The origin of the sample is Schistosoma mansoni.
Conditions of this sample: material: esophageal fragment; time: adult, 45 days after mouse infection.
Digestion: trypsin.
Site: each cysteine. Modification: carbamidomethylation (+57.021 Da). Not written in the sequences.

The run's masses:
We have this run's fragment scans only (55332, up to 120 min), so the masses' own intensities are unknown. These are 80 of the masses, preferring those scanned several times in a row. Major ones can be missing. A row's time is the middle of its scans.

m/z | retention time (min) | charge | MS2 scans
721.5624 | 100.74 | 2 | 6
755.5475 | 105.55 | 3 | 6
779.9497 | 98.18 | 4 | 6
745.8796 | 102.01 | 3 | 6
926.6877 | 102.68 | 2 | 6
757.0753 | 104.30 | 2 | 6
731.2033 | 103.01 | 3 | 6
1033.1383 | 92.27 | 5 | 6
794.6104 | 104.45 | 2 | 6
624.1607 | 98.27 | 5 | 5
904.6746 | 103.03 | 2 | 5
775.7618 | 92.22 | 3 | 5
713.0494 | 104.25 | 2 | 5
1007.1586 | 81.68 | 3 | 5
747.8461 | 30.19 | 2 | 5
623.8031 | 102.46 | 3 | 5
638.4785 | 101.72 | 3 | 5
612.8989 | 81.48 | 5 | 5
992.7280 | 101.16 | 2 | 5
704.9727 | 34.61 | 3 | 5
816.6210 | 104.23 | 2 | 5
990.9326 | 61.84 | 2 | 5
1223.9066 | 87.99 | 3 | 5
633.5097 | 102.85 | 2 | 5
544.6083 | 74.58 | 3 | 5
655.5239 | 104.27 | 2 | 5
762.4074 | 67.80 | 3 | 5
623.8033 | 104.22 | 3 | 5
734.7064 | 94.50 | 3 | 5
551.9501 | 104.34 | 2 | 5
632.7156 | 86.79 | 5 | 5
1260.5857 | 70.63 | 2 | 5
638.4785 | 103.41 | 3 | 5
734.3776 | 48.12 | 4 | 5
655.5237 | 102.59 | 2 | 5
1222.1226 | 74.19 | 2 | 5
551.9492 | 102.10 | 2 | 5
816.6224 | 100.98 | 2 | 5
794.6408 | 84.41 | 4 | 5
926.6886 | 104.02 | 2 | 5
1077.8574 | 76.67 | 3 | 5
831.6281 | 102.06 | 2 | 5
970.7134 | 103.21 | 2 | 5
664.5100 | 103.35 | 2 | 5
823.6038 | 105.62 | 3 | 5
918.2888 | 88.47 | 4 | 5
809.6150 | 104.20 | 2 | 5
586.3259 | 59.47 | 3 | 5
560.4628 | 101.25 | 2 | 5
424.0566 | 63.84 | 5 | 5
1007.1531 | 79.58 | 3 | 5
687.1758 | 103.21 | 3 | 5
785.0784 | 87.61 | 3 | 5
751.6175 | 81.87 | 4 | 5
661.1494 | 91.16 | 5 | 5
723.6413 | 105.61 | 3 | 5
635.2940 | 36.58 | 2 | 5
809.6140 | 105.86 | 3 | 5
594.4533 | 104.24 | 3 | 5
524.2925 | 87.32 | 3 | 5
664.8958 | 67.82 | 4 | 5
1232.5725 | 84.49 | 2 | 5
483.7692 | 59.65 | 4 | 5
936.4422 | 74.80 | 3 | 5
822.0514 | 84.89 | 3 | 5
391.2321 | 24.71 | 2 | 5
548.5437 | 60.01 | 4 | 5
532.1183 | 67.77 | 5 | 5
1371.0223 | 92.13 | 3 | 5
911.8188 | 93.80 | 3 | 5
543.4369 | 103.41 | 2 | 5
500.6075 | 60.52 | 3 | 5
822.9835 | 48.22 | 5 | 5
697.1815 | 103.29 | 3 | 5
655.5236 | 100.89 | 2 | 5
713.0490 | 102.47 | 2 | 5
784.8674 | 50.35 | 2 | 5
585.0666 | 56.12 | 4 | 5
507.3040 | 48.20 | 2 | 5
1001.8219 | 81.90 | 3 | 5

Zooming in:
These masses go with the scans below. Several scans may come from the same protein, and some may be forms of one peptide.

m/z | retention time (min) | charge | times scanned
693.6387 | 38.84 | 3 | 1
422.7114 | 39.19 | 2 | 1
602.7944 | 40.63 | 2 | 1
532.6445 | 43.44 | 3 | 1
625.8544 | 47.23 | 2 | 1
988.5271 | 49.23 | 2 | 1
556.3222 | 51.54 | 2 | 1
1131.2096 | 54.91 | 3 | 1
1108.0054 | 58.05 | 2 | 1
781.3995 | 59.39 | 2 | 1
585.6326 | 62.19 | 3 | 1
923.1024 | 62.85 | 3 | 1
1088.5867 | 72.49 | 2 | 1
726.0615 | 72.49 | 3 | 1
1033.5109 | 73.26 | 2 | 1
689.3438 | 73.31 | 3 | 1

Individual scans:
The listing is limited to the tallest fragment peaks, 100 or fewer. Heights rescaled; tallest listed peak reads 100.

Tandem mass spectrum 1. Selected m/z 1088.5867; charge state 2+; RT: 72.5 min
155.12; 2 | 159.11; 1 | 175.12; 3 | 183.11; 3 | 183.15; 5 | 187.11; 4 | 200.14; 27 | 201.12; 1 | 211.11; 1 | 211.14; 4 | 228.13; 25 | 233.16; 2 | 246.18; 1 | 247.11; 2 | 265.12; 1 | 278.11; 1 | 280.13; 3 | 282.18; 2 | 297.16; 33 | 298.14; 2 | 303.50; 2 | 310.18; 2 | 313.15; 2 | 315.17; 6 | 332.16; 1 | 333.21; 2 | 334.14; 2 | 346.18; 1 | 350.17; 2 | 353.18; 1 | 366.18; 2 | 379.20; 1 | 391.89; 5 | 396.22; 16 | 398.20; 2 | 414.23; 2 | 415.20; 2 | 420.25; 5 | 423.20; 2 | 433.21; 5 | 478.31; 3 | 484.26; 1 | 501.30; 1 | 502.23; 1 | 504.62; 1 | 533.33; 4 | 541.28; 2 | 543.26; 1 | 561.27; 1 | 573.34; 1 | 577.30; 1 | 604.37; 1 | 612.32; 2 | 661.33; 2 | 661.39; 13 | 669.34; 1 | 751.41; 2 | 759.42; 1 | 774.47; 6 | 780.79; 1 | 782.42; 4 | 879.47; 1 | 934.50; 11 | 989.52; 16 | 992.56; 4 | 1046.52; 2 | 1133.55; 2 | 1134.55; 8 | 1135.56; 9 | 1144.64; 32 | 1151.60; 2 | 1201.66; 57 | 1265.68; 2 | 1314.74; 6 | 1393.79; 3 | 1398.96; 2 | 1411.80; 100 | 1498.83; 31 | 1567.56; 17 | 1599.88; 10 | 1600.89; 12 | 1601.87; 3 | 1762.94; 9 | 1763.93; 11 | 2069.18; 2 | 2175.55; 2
Assigned peaks: 246.18 y2 | 333.21 y3 | 420.25 y4 | 533.33 y5 | 604.37 y6 | 661.39 y7 | 774.47 y8 | 934.50 y9 | 1144.64 y11 | 1201.66 y12 | 1314.74 y13 | 1411.80 y14 | 1498.83 y15 | 1599.88 y16 | 1762.94 y17 | 228.13 b2 | 315.17 b3 | 414.23 b4 | 577.30 b5 | 1393.79 y14-H2O | 211.11 b2-NH3 | 297.16 b3-H2O | 298.14 b3-NH3 | 396.22 b4-H2O | 200.14 a2 | 159.11 SV-CO internal | 183.11 IS-H2O internal | 183.15 PI-CO internal | 187.11 SV internal | 201.12 IS internal | 211.14 PI internal | 247.11 YT-H2O internal | 265.12 YT internal | 332.16 SVY-H2O internal | 350.17 SVY internal | 478.31 PIGPL internal | 484.26 PLCL internal | 541.28 PLCLG internal | 612.32 PLCLGA internal | 1600.89 y16 isotope | 1763.93 y17 isotope
Sequence: NISVYTSPIGPLCLGALSSVK (high)

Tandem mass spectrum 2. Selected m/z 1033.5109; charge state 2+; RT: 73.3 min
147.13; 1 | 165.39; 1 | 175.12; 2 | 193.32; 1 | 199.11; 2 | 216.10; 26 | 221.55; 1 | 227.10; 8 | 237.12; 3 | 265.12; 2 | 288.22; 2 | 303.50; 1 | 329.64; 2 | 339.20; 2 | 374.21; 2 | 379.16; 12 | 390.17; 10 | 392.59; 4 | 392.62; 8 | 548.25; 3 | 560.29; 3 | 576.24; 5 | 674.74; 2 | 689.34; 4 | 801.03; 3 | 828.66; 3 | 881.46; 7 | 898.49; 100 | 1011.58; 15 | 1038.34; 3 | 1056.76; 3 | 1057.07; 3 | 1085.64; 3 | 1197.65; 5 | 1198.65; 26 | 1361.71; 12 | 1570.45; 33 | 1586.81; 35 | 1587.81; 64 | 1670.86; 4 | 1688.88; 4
Assigned peaks: 175.12 y1 | 374.21 y3 | 560.29 y4 | 898.49 y7 | 1011.58 y8 | 1197.65 y9 | 1586.81 y12 | 216.10 b2 | 379.16 b3 | 881.46 y7-NH3 | 199.11 TP internal | 227.10 PE internal | 237.12 YT-CO internal | 265.12 YT internal | 339.20 PIQ internal | 390.17 PEY internal | 576.24 PEYW internal | 1587.81 y12 isotope
Sequence: TNYTPEYWIPIQWAQR (high)

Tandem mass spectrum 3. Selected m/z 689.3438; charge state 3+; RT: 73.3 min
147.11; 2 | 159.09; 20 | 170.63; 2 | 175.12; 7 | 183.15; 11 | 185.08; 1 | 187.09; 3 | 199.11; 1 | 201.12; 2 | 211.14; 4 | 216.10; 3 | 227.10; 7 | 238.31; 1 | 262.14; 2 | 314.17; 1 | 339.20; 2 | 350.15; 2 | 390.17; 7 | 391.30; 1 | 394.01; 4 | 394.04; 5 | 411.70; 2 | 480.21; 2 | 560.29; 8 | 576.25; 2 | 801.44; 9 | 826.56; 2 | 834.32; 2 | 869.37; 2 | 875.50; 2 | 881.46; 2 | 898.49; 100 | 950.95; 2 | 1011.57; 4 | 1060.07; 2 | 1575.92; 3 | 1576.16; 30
Same neutral mass as scan 2, at another charge and at about the same time. Shared peaks include scan 2's b2, y1, y4, y7 and y8.
Assigned peaks: 175.12 y1 | 560.29 y4 | 801.44 y6 | 898.49 y7 | 1011.57 y8 | 216.10 b2 | 480.21 b4 | 869.37 b7 | 881.46 y7-NH3 | 183.15 IP-CO internal | 199.11 TP internal | 211.14 IP internal | 227.10 PE internal | 339.20 PIQ internal | 350.15 YW internal | 390.17 PEY internal | 576.25 PEYW internal | 159.09 imm W
Sequence: TNYTPEYWIPIQWAQR (high)

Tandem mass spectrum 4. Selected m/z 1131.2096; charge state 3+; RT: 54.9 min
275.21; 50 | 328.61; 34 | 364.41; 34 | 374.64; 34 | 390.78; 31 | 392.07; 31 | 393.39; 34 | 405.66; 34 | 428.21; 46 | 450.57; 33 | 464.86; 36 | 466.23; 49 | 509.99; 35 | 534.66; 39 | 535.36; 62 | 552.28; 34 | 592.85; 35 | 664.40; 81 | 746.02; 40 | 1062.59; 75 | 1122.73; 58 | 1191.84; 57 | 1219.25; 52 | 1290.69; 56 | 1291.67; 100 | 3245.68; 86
Assigned peaks: 275.21 y2 | 535.36 y4 | 664.40 y5 | 1062.59 y9 | 1291.67 y11 | 466.23 b5-H2O | 428.21 PTTQ internal
Sequence: PSPTTQTVNVSNGSNCDDLLNN[Deamidated]GNNIEFLKK (very low) / PSPTTQTVNVSN[Deamidated]GSNCDDLLNNGNNIEFLKK (very low)

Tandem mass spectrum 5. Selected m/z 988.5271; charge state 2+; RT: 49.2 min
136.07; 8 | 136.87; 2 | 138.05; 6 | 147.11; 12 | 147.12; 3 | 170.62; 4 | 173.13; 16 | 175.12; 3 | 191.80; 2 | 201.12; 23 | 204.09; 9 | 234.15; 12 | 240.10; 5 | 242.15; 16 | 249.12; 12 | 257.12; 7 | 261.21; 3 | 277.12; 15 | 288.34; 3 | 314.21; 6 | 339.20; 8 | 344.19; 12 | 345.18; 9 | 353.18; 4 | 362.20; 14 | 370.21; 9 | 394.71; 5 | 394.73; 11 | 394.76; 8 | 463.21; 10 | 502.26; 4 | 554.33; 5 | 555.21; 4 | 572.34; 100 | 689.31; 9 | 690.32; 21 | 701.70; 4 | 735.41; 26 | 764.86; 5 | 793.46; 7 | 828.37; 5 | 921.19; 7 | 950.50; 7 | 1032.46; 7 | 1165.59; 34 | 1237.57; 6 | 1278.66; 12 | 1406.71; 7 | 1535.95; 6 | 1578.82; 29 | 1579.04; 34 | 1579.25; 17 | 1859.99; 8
Assigned peaks: 147.11 y1 | 234.15 y2 | 362.20 y3 | 572.34 y5 | 735.41 y6 | 950.50 y8 | 1165.59 y10 | 1278.66 y11 | 201.12 b2 | 314.21 b3 | 344.19 y3-H2O | 345.18 y3-NH3 | 554.33 y5-H2O | 793.46 b7-H2O | 173.13 a2 | 242.15 LQ internal | 257.12 QQ internal | 339.20 PIQ internal | 370.21 LQQ internal | 502.26 QYPI internal | 136.07 imm Y
Sequence: SILQQQLSQSQYPIQSK (high)

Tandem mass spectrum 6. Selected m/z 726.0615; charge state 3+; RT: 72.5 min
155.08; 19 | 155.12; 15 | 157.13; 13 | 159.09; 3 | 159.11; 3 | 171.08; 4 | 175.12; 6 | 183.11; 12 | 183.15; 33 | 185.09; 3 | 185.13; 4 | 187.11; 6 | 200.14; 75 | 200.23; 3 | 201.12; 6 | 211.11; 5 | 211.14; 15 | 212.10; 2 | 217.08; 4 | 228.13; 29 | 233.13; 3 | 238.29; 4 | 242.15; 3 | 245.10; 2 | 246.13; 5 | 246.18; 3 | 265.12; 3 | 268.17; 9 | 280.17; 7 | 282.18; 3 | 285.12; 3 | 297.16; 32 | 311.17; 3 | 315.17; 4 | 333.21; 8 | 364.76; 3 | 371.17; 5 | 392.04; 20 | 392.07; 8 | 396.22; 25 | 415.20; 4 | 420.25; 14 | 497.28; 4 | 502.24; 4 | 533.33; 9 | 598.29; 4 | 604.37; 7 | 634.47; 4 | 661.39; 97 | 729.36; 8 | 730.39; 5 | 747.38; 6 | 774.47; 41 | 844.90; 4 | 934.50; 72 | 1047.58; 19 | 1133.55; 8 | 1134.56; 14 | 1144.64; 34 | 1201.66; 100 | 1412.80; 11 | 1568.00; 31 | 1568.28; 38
Same neutral mass as scan 1, at another charge and at about the same time. The peaks in common include that scan's y4, y5, y6, y7, y8, y9, y11 and y12.
Assigned peaks: 246.18 y2 | 333.21 y3 | 420.25 y4 | 533.33 y5 | 604.37 y6 | 661.39 y7 | 774.47 y8 | 934.50 y9 | 1047.58 y10 | 1144.64 y11 | 1201.66 y12 | 228.13 b2 | 315.17 b3 | 211.11 b2-NH3 | 297.16 b3-H2O | 396.22 b4-H2O | 747.38 b7-H2O | 200.14 a2 | 155.08 GP internal | 157.13 AL-CO internal | 159.11 SV-CO internal | 183.11 IS-H2O internal | 183.15 PI-CO internal | 185.09 SP internal | 185.13 AL internal | 187.11 SV internal | 201.12 IS internal | 211.14 PI internal | 242.15 LGA internal | 265.12 YT internal | 268.17 PIG internal | 371.17 PLC internal
Sequence: NISVYTSPIGPLCLGALSSVK (high)

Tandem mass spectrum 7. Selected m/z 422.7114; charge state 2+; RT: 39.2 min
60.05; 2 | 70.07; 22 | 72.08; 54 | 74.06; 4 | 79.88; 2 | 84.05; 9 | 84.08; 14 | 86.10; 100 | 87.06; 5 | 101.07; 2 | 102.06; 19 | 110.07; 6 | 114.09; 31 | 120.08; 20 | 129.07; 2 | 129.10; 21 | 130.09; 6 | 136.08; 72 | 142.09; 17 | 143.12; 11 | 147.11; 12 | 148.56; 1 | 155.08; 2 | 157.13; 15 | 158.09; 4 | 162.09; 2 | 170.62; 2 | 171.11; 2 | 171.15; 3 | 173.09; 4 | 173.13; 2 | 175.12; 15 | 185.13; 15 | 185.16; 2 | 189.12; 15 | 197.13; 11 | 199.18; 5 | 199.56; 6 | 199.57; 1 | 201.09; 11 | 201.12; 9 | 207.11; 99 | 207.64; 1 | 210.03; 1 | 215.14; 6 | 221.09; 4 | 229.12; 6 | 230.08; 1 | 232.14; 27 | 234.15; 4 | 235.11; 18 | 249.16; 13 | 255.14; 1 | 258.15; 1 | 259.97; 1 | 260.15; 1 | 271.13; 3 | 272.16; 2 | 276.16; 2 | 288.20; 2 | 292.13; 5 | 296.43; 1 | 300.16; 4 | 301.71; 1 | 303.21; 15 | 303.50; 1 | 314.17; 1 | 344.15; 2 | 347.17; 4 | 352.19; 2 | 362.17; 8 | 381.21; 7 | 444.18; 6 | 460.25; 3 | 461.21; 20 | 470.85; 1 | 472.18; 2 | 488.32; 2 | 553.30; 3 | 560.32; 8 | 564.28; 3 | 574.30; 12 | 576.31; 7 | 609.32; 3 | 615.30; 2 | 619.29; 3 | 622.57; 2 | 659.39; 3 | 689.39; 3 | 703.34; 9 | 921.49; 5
Assigned peaks: 175.12 y1 | 232.14 y2 | 347.17 y3 | 461.21 y4 | 574.30 y5 | 703.34 y6 | 142.09 b1 | 271.13 b2 | 158.09 y1-NH3 | 444.18 y4-NH3 | 114.09 a1 | 72.08 imm V | 84.05 imm E-H2O | 86.10 imm L/I | 87.06 imm N | 102.06 imm E
Sequence: [Acetyl]-VEINDGR (high)

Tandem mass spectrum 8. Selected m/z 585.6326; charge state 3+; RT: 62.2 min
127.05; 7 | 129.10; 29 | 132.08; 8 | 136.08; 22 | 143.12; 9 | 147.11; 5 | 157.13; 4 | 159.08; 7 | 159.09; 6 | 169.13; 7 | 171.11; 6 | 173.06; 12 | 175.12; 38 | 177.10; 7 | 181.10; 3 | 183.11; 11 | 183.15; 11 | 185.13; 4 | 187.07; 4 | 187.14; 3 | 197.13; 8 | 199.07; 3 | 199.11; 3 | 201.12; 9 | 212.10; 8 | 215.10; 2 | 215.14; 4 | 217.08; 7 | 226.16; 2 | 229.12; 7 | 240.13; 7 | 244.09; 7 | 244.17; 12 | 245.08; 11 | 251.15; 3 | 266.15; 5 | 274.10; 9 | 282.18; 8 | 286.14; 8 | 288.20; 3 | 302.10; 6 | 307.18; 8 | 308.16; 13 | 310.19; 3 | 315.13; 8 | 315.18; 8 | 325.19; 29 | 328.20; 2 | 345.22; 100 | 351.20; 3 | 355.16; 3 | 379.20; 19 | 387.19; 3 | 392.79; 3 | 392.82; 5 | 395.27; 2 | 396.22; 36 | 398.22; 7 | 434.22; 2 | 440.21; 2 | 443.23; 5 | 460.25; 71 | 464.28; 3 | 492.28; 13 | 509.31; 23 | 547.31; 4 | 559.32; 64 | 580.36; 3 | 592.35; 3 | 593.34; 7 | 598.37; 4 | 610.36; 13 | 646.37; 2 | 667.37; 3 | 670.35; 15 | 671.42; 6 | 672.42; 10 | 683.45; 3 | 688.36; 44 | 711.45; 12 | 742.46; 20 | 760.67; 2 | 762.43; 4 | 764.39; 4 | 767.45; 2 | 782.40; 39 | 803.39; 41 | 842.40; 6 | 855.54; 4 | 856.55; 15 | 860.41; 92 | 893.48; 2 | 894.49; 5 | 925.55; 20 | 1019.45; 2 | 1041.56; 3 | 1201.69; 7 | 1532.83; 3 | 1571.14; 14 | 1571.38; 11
Assigned peaks: 175.12 y1 | 288.20 y2 | 345.22 y3 | 460.25 y4 | 559.32 y5 | 688.36 y6 | 803.39 y7 | 860.41 y8 | 212.10 b2 | 325.19 b3 | 396.22 b4 | 509.31 b5 | 610.36 b6 | 782.40 b8 | 328.20 y3-NH3 | 443.23 y4-NH3 | 670.35 y6-H2O | 842.40 y8-H2O | 307.18 b3-H2O | 308.16 b3-NH3 | 379.20 b4-NH3 | 492.28 b5-NH3 | 592.35 b6-H2O | 764.39 b8-H2O | 143.12 LG-CO internal | 157.13 IA-CO internal | 159.08 TG internal | 171.11 LG internal | 173.06 GD internal | 185.13 IA internal | 187.14 LT-CO internal | 197.13 LT-H2O internal | 201.12 DL-CO internal | 215.10 VD internal | 215.14 LT internal | 217.08 DE-CO internal | 229.12 DL internal | 245.08 DE internal | 274.10 TGD internal | 282.18 PIA internal | 286.14 GDL internal | 302.10 GDE internal | 387.19 LTGD internal | 395.27 PIAL internal
Sequence: NPIALTGDLGDEVDGLR (fairly high)

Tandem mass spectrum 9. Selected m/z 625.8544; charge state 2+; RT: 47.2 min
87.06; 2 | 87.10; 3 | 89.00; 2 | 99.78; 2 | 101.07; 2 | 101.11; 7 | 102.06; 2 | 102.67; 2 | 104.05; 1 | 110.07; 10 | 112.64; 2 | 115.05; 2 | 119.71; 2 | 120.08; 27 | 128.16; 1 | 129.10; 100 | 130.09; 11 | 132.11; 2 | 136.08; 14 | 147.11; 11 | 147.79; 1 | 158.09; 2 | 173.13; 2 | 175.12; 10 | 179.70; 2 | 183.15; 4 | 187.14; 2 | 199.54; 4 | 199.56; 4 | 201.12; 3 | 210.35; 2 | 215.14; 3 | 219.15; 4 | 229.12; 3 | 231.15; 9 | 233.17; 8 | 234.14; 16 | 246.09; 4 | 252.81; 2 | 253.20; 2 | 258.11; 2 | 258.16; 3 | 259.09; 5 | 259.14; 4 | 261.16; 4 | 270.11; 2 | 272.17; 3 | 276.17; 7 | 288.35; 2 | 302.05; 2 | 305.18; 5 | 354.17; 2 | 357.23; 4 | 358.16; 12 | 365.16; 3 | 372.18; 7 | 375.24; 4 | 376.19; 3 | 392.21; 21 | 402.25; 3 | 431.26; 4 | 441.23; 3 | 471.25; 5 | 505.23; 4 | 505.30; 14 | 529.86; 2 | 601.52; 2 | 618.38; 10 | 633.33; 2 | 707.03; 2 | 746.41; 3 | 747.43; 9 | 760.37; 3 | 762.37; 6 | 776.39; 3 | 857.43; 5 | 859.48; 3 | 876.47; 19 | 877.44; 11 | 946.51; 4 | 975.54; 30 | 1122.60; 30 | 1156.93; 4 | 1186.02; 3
Assigned peaks: 147.11 y1 | 234.14 y2 | 305.18 y3 | 392.21 y4 | 505.30 y5 | 618.38 y6 | 747.43 y7 | 876.47 y8 | 975.54 y9 | 1122.60 y10 | 276.17 b2 | 375.24 b3 | 633.33 b5 | 746.41 b6 | 129.10 y1-H2O | 130.09 y1-NH3 | 258.16 b2-H2O | 259.14 b2-NH3 | 357.23 b3-H2O | 101.11 a1 | 173.13 LS-CO internal | 201.12 LS internal | 229.12 VE internal | 259.09 EE internal | 354.17 EEI-H2O internal | 358.16 VEE internal | 372.18 EEI internal | 376.19 FVE internal | 471.25 VEEI internal | 505.23 FVEE internal | 102.06 imm E | 120.08 imm F
Sequence: KFVEEILSASK (high)

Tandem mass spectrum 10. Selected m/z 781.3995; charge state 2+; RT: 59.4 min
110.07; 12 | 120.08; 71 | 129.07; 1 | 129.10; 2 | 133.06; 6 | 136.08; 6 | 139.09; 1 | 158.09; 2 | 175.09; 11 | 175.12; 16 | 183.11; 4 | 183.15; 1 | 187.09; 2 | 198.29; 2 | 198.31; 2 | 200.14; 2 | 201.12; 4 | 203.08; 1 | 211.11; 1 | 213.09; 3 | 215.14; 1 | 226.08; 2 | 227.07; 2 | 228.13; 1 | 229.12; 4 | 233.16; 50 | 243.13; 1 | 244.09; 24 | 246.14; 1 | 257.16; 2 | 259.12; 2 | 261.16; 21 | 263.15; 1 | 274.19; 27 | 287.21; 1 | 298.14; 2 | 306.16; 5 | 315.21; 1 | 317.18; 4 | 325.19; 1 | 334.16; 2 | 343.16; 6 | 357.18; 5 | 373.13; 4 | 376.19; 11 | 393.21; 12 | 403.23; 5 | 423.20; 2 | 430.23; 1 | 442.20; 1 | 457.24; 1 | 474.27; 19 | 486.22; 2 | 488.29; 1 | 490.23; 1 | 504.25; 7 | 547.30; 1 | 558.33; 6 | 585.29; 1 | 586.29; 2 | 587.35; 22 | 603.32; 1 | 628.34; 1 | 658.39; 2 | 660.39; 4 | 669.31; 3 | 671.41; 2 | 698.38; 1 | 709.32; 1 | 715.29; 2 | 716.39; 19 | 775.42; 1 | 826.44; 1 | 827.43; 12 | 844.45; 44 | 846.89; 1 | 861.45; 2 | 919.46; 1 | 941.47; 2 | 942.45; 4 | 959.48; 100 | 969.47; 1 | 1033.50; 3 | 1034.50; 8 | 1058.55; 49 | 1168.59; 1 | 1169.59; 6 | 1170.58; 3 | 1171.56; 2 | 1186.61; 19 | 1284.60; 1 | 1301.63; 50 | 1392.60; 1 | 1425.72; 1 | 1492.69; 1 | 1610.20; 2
Assigned peaks: 175.12 y1 | 274.19 y2 | 403.23 y3 | 474.27 y4 | 587.35 y5 | 716.39 y6 | 844.45 y7 | 959.48 y8 | 1058.55 y9 | 1186.61 y10 | 1301.63 y11 | 261.16 b2 | 376.19 b3 | 504.25 b4 | 603.32 b5 | 158.09 y1-NH3 | 257.16 y2-NH3 | 457.24 y4-NH3 | 698.38 y6-H2O | 826.44 y7-H2O | 827.43 y7-NH3 | 941.47 y8-H2O | 942.45 y8-NH3 | 1168.59 y10-H2O | 1169.59 y10-NH3 | 585.29 y10-NH3²⁺ | 1284.60 y11-NH3 | 586.29 b5-NH3 | 233.16 a2 | 200.14 QV-CO internal | 201.12 LD-CO internal | 215.14 EI-CO internal | 228.13 QV internal | 229.12 LD internal | 243.13 EI internal | 244.09 DQ internal | 343.16 DQV internal | 357.18 LDQ internal | 373.13 DQE internal | 486.22 DQEI internal | 120.08 imm F
Sequence: FLDQVDQEIAEVR (high)

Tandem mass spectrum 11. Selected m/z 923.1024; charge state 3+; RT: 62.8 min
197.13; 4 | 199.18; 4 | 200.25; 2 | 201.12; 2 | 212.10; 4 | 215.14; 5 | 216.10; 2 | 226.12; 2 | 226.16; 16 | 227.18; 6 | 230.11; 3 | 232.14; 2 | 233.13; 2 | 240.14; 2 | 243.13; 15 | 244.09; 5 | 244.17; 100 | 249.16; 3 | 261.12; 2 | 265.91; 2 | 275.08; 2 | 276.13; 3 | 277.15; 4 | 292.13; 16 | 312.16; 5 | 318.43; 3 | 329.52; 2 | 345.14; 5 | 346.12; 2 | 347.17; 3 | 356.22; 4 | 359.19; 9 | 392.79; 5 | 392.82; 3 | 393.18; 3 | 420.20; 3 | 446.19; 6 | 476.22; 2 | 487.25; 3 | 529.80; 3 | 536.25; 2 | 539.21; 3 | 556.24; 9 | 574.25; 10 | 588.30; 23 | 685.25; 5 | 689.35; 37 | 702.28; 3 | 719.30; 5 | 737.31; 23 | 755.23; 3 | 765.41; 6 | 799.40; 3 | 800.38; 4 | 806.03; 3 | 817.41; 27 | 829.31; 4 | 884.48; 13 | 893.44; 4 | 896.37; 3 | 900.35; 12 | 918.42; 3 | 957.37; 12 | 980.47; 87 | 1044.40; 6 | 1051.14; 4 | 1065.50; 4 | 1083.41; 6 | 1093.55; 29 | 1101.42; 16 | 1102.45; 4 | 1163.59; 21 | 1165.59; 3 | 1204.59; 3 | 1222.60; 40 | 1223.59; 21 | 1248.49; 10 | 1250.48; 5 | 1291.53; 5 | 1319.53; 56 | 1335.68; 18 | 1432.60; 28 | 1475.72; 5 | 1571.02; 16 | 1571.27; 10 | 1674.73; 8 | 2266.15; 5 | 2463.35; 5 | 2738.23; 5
Assigned peaks: 244.17 y2 | 359.19 y3 | 487.25 y4 | 588.30 y5 | 689.35 y6 | 817.41 y7 | 980.47 y8 | 1093.55 y9 | 1222.60 y10 | 1335.68 y11 | 275.08 b3 | 685.25 b6 | 829.31 b8 | 900.35 b9 | 957.37 b10 | 1044.40 b11 | 1101.42 b12 | 1248.49 b13 | 1319.53 b14 | 1432.60 b15 | 1674.73 b17 | 226.16 y2-H2O | 799.40 y7-H2O | 800.38 y7-NH3 | 1204.59 y10-H2O | 1083.41 b12-H2O | 1291.53 a14 | 199.18 LL-CO internal | 212.10 QT-H2O internal | 215.14 LE-CO internal | 216.10 GSA internal | 227.18 LL internal | 230.11 QT internal | 243.13 LE internal | 244.09 QD internal | 249.16 IY-CO internal | 276.13 GFA internal | 277.15 IY internal | 292.13 YQ internal | 345.14 TQD internal | 356.22 LLE internal | 393.18 YQT internal | 446.19 TTQD internal
Sequence: GCGLCHGSAGSGFALLEIYQTTQDPK (high)

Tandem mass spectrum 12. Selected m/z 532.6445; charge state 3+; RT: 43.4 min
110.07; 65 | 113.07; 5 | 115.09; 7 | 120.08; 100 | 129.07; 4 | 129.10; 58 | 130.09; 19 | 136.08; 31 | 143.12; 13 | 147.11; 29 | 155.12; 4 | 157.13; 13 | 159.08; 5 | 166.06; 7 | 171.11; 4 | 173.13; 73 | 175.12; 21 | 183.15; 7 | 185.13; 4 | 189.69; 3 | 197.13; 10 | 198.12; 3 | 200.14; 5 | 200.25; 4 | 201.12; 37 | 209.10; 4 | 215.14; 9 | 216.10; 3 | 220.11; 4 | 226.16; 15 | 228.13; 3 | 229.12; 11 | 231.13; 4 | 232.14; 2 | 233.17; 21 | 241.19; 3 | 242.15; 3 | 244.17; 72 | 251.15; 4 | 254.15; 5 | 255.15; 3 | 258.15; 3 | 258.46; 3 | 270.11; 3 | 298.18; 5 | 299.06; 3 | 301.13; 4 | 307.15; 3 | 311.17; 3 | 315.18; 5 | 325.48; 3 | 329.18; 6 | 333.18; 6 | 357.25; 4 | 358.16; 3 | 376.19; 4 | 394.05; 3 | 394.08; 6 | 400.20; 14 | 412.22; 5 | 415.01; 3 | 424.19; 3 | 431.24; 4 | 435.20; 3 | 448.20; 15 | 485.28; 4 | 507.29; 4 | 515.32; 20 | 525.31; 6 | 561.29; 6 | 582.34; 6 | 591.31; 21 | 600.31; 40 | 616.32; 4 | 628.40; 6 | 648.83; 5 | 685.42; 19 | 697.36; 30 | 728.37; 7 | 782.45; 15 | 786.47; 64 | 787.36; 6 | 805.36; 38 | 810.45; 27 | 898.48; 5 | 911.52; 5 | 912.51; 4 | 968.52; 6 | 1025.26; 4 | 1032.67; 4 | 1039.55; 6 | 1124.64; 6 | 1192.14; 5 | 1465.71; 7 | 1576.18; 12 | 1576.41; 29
Assigned peaks: 147.11 y1 | 244.17 y2 | 357.25 y3 | 515.32 y5 | 628.40 y6 | 685.42 y7 | 786.47 y8 | 201.12 b2 | 329.18 b3 | 485.28 b4 | 600.31 b5 | 697.36 b6 | 810.45 b7 | 968.52 b9 | 129.10 y1-H2O | 130.09 y1-NH3 | 226.16 y2-H2O | 311.17 b3-H2O | 173.13 a2 | 782.45 a7 | 228.13 GLG internal | 400.20 QRD internal
Sequence: TVQRDPITGLGTLPK (high)

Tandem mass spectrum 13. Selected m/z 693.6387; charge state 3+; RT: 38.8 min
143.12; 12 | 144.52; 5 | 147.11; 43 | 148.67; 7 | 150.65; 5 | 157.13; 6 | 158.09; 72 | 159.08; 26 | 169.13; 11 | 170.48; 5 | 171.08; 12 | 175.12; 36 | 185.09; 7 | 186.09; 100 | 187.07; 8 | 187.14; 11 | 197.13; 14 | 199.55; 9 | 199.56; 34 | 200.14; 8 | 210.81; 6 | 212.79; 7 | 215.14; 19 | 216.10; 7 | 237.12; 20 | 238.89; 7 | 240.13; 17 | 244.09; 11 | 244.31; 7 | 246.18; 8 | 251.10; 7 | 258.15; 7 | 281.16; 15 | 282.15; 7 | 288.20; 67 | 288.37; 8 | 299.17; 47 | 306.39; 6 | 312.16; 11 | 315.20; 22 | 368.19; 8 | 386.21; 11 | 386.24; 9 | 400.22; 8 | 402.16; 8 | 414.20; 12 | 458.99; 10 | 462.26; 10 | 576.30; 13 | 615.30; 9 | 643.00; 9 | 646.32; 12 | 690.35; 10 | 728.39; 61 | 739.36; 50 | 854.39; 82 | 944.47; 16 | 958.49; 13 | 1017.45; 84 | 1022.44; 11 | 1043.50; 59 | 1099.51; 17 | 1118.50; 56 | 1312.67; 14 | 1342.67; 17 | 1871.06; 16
Assigned peaks: 147.11 y1 | 246.18 y2 | 462.26 y4 | 576.30 y5 | 739.36 y6 | 854.39 y7 | 1017.45 y8 | 1118.50 y9 | 186.09 b2 | 299.17 b3 | 400.22 b4 | 281.16 b3-H2O | 282.15 b3-NH3 | 158.09 a2 | 159.08 TG internal | 187.07 GE internal | 187.14 IT-CO internal | 197.13 IT-H2O internal | 215.14 IT internal | 216.10 EN-CO internal | 244.09 EN internal | 402.16 TGEN internal
Sequence: NAITGENCTTYDYNSEVK (high)

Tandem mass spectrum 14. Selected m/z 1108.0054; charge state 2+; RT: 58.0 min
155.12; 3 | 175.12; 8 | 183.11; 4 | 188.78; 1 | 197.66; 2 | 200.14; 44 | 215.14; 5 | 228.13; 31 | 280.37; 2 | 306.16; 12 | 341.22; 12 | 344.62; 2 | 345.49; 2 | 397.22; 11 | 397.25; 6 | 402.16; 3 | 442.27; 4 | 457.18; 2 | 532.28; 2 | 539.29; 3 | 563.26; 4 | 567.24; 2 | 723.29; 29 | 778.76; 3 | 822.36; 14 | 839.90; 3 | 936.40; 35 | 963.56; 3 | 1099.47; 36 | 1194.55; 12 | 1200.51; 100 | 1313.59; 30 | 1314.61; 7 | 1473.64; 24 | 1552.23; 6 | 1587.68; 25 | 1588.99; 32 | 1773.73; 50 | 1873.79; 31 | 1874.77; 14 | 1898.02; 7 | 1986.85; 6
Assigned peaks: 175.12 y1 | 306.16 y2 | 563.26 y4 | 723.29 y5 | 822.36 y6 | 936.40 y7 | 1099.47 y8 | 1200.51 y9 | 1313.59 y10 | 1473.64 y11 | 1587.68 y12 | 1773.73 y14 | 1874.77 y15 | 228.13 b2 | 341.22 b3 | 442.27 b4 | 200.14 a2 | 215.14 LT internal | 402.16 TGEN internal
Sequence: NILTGENCITYNVCQEMR (high)

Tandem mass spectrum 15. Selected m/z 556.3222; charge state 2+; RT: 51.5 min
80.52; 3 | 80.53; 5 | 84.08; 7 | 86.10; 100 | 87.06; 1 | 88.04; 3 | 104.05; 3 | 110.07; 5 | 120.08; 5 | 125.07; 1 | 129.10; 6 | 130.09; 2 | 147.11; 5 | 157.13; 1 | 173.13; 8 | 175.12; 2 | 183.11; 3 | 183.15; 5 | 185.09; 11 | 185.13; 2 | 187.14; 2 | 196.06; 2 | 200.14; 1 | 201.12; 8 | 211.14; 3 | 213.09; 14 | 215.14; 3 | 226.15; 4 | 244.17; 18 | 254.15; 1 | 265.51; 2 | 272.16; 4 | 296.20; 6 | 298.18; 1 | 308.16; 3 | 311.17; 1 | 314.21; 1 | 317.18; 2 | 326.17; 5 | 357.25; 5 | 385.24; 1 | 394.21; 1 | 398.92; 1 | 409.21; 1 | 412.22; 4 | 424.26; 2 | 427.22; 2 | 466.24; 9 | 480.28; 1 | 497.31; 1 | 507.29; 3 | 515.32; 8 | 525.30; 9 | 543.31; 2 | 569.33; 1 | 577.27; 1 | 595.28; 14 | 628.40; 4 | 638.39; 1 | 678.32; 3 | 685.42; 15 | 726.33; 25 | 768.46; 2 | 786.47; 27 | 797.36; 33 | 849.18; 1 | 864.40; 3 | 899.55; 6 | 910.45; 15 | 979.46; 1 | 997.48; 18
Compared with scan 12, this peptide measures about 484.28 Da lighter. The peaks in common include that scan's y1, y2, y3, y5, y6, y7 and y8. Moved by the same mass: scan 12's b7 to 326.17 (b3 here).
Assigned peaks: 147.11 y1 | 244.17 y2 | 357.25 y3 | 515.32 y5 | 628.40 y6 | 685.42 y7 | 786.47 y8 | 899.55 y9 | 213.09 b2 | 326.17 b3 | 427.22 b4 | 129.10 y1-H2O | 130.09 y1-NH3 | 226.15 y2-H2O | 497.31 y5-H2O | 768.46 y8-H2O | 308.16 b3-H2O | 409.21 b4-H2O | 88.04 a1 | 185.09 a2 | 298.18 a3 | 183.15 PI-CO internal | 187.14 IT-CO internal | 211.14 PI internal | 215.14 IT internal | 254.15 ITG-H2O internal | 272.16 ITG internal | 385.24 ITGL internal | 84.08 imm K-NH3 | 86.10 imm L/I
Sequence: DPITGLGTLPK (high)

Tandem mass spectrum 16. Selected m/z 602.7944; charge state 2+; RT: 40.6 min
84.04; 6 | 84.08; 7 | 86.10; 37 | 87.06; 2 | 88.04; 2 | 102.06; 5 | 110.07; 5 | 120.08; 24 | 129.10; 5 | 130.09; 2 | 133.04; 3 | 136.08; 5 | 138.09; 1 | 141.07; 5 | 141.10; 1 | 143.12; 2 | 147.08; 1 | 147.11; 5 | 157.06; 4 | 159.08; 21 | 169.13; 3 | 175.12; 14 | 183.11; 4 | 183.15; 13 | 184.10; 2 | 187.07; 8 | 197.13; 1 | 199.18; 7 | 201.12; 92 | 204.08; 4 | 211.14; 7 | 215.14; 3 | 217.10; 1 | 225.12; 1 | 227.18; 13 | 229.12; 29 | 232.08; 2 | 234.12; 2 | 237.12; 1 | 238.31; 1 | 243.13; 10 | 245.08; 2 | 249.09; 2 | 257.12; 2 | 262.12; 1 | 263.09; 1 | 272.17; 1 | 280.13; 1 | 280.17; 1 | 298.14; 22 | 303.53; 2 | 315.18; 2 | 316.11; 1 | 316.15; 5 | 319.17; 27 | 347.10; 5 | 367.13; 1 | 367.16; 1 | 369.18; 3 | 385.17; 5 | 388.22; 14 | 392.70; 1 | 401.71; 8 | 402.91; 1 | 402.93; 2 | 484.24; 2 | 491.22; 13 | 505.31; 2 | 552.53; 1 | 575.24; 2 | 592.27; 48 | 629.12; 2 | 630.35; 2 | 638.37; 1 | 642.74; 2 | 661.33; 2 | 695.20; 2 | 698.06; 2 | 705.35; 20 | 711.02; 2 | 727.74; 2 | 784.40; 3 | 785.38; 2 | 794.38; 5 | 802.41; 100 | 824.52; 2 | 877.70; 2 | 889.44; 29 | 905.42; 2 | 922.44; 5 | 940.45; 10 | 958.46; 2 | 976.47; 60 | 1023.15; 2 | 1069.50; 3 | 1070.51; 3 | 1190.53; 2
Assigned peaks: 175.12 y1 | 319.17 y3 | 491.22 y5 | 592.27 y6 | 705.35 y7 | 802.41 y8 | 401.71 y8²⁺ | 889.44 y9 | 976.47 y10 | 229.12 b2 | 316.15 b3 | 575.24 y6-NH3 | 784.40 y8-H2O | 785.38 y8-NH3 | 392.70 y8-H2O²⁺ | 958.46 y10-H2O | 298.14 b3-H2O | 385.17 b4-H2O | 88.04 a1 | 201.12 a2 | 141.07 TG-H2O internal | 159.08 TG internal | 183.15 PL-CO internal | 197.13 LT-H2O internal | 211.14 PL internal | 215.14 LT internal | 484.24 PLTGD internal | 86.10 imm L/I
Sequence: DLSSPLTGDGSR (high)
Apparently also in the isolation window: DAESAFNFQCETTKR (3+), giving 187.07 b2 | 316.11 b3 | 505.31 y4 | 794.38 y6 | 922.44 y7

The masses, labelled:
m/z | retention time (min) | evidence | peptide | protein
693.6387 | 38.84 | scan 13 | NAITGENCTTYDYNSEVK | CLASP_N domain-containing protein (A0A3Q0KPP7)
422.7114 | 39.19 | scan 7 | [Acetyl]-VEINDGR | LanC-like protein 3 (A0A3Q0KU77)
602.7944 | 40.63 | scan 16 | DLSSPLTGDGSR | CLASP_N domain-containing protein (A0A3Q0KPP7)
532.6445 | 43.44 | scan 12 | TVQRDPITGLGTLPK | CLASP_N domain-containing protein (A0A3Q0KPP7)
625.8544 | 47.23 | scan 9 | KFVEEILSASK | LanC-like protein 3 (A0A3Q0KU77)
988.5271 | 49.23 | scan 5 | SILQQQLSQSQYPIQSK | Bestrophin homolog (A0A5K4EY29)
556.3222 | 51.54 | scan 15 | DPITGLGTLPK | CLASP_N domain-containing protein (A0A3Q0KPP7)
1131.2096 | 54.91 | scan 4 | PSPTTQTVNVSNGSNCDDLLNN[Deamidated]GNNIEFLKK (only a guess) | CLASP_N domain-containing protein (A0A3Q0KPP7), if the peptide is right
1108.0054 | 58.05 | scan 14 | NILTGENCITYNVCQEMR | CLASP_N domain-containing protein (A0A3Q0KPP7)
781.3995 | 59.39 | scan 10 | FLDQVDQEIAEVR | Bestrophin homolog (A0A5K4EY29)
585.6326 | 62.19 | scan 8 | NPIALTGDLGDEVDGLR | CLASP_N domain-containing protein (A0A3Q0KPP7)
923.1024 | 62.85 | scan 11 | GCGLCHGSAGSGFALLEIYQTTQDPK | LanC-like protein 3 (A0A3Q0KU77)
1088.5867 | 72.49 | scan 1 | NISVYTSPIGPLCLGALSSVK | LanC-like protein 3 (A0A3Q0KU77)
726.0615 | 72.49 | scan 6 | NISVYTSPIGPLCLGALSSVK | LanC-like protein 3 (A0A3Q0KU77)
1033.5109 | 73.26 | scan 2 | TNYTPEYWIPIQWAQR | Bestrophin homolog (A0A5K4EY29)
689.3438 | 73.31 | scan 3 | TNYTPEYWIPIQWAQR | Bestrophin homolog (A0A5K4EY29)

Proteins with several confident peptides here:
- Scans 1, 6, 7, 9 and 11: 4 peptides of LanC-like protein 3 (A0A3Q0KU77). These scans cover residues 2-8, 108-128, 138-148 and 347-372 of its 429 residues.
- Scans 2, 3, 5 and 10: 3 peptides of Bestrophin homolog (A0A5K4EY29). These scans cover residues 205-221, 311-326 and 489-501 of its 570 residues.
- Scans 8, 12, 13, 14, 15 and 16: 6 peptides of CLASP_N domain-containing protein (A0A3Q0KPP7). These scans cover residues 47-61, 110-126, 241-258, 352-363 and 400-417 of its 444 residues. Scan 4 may belong here too.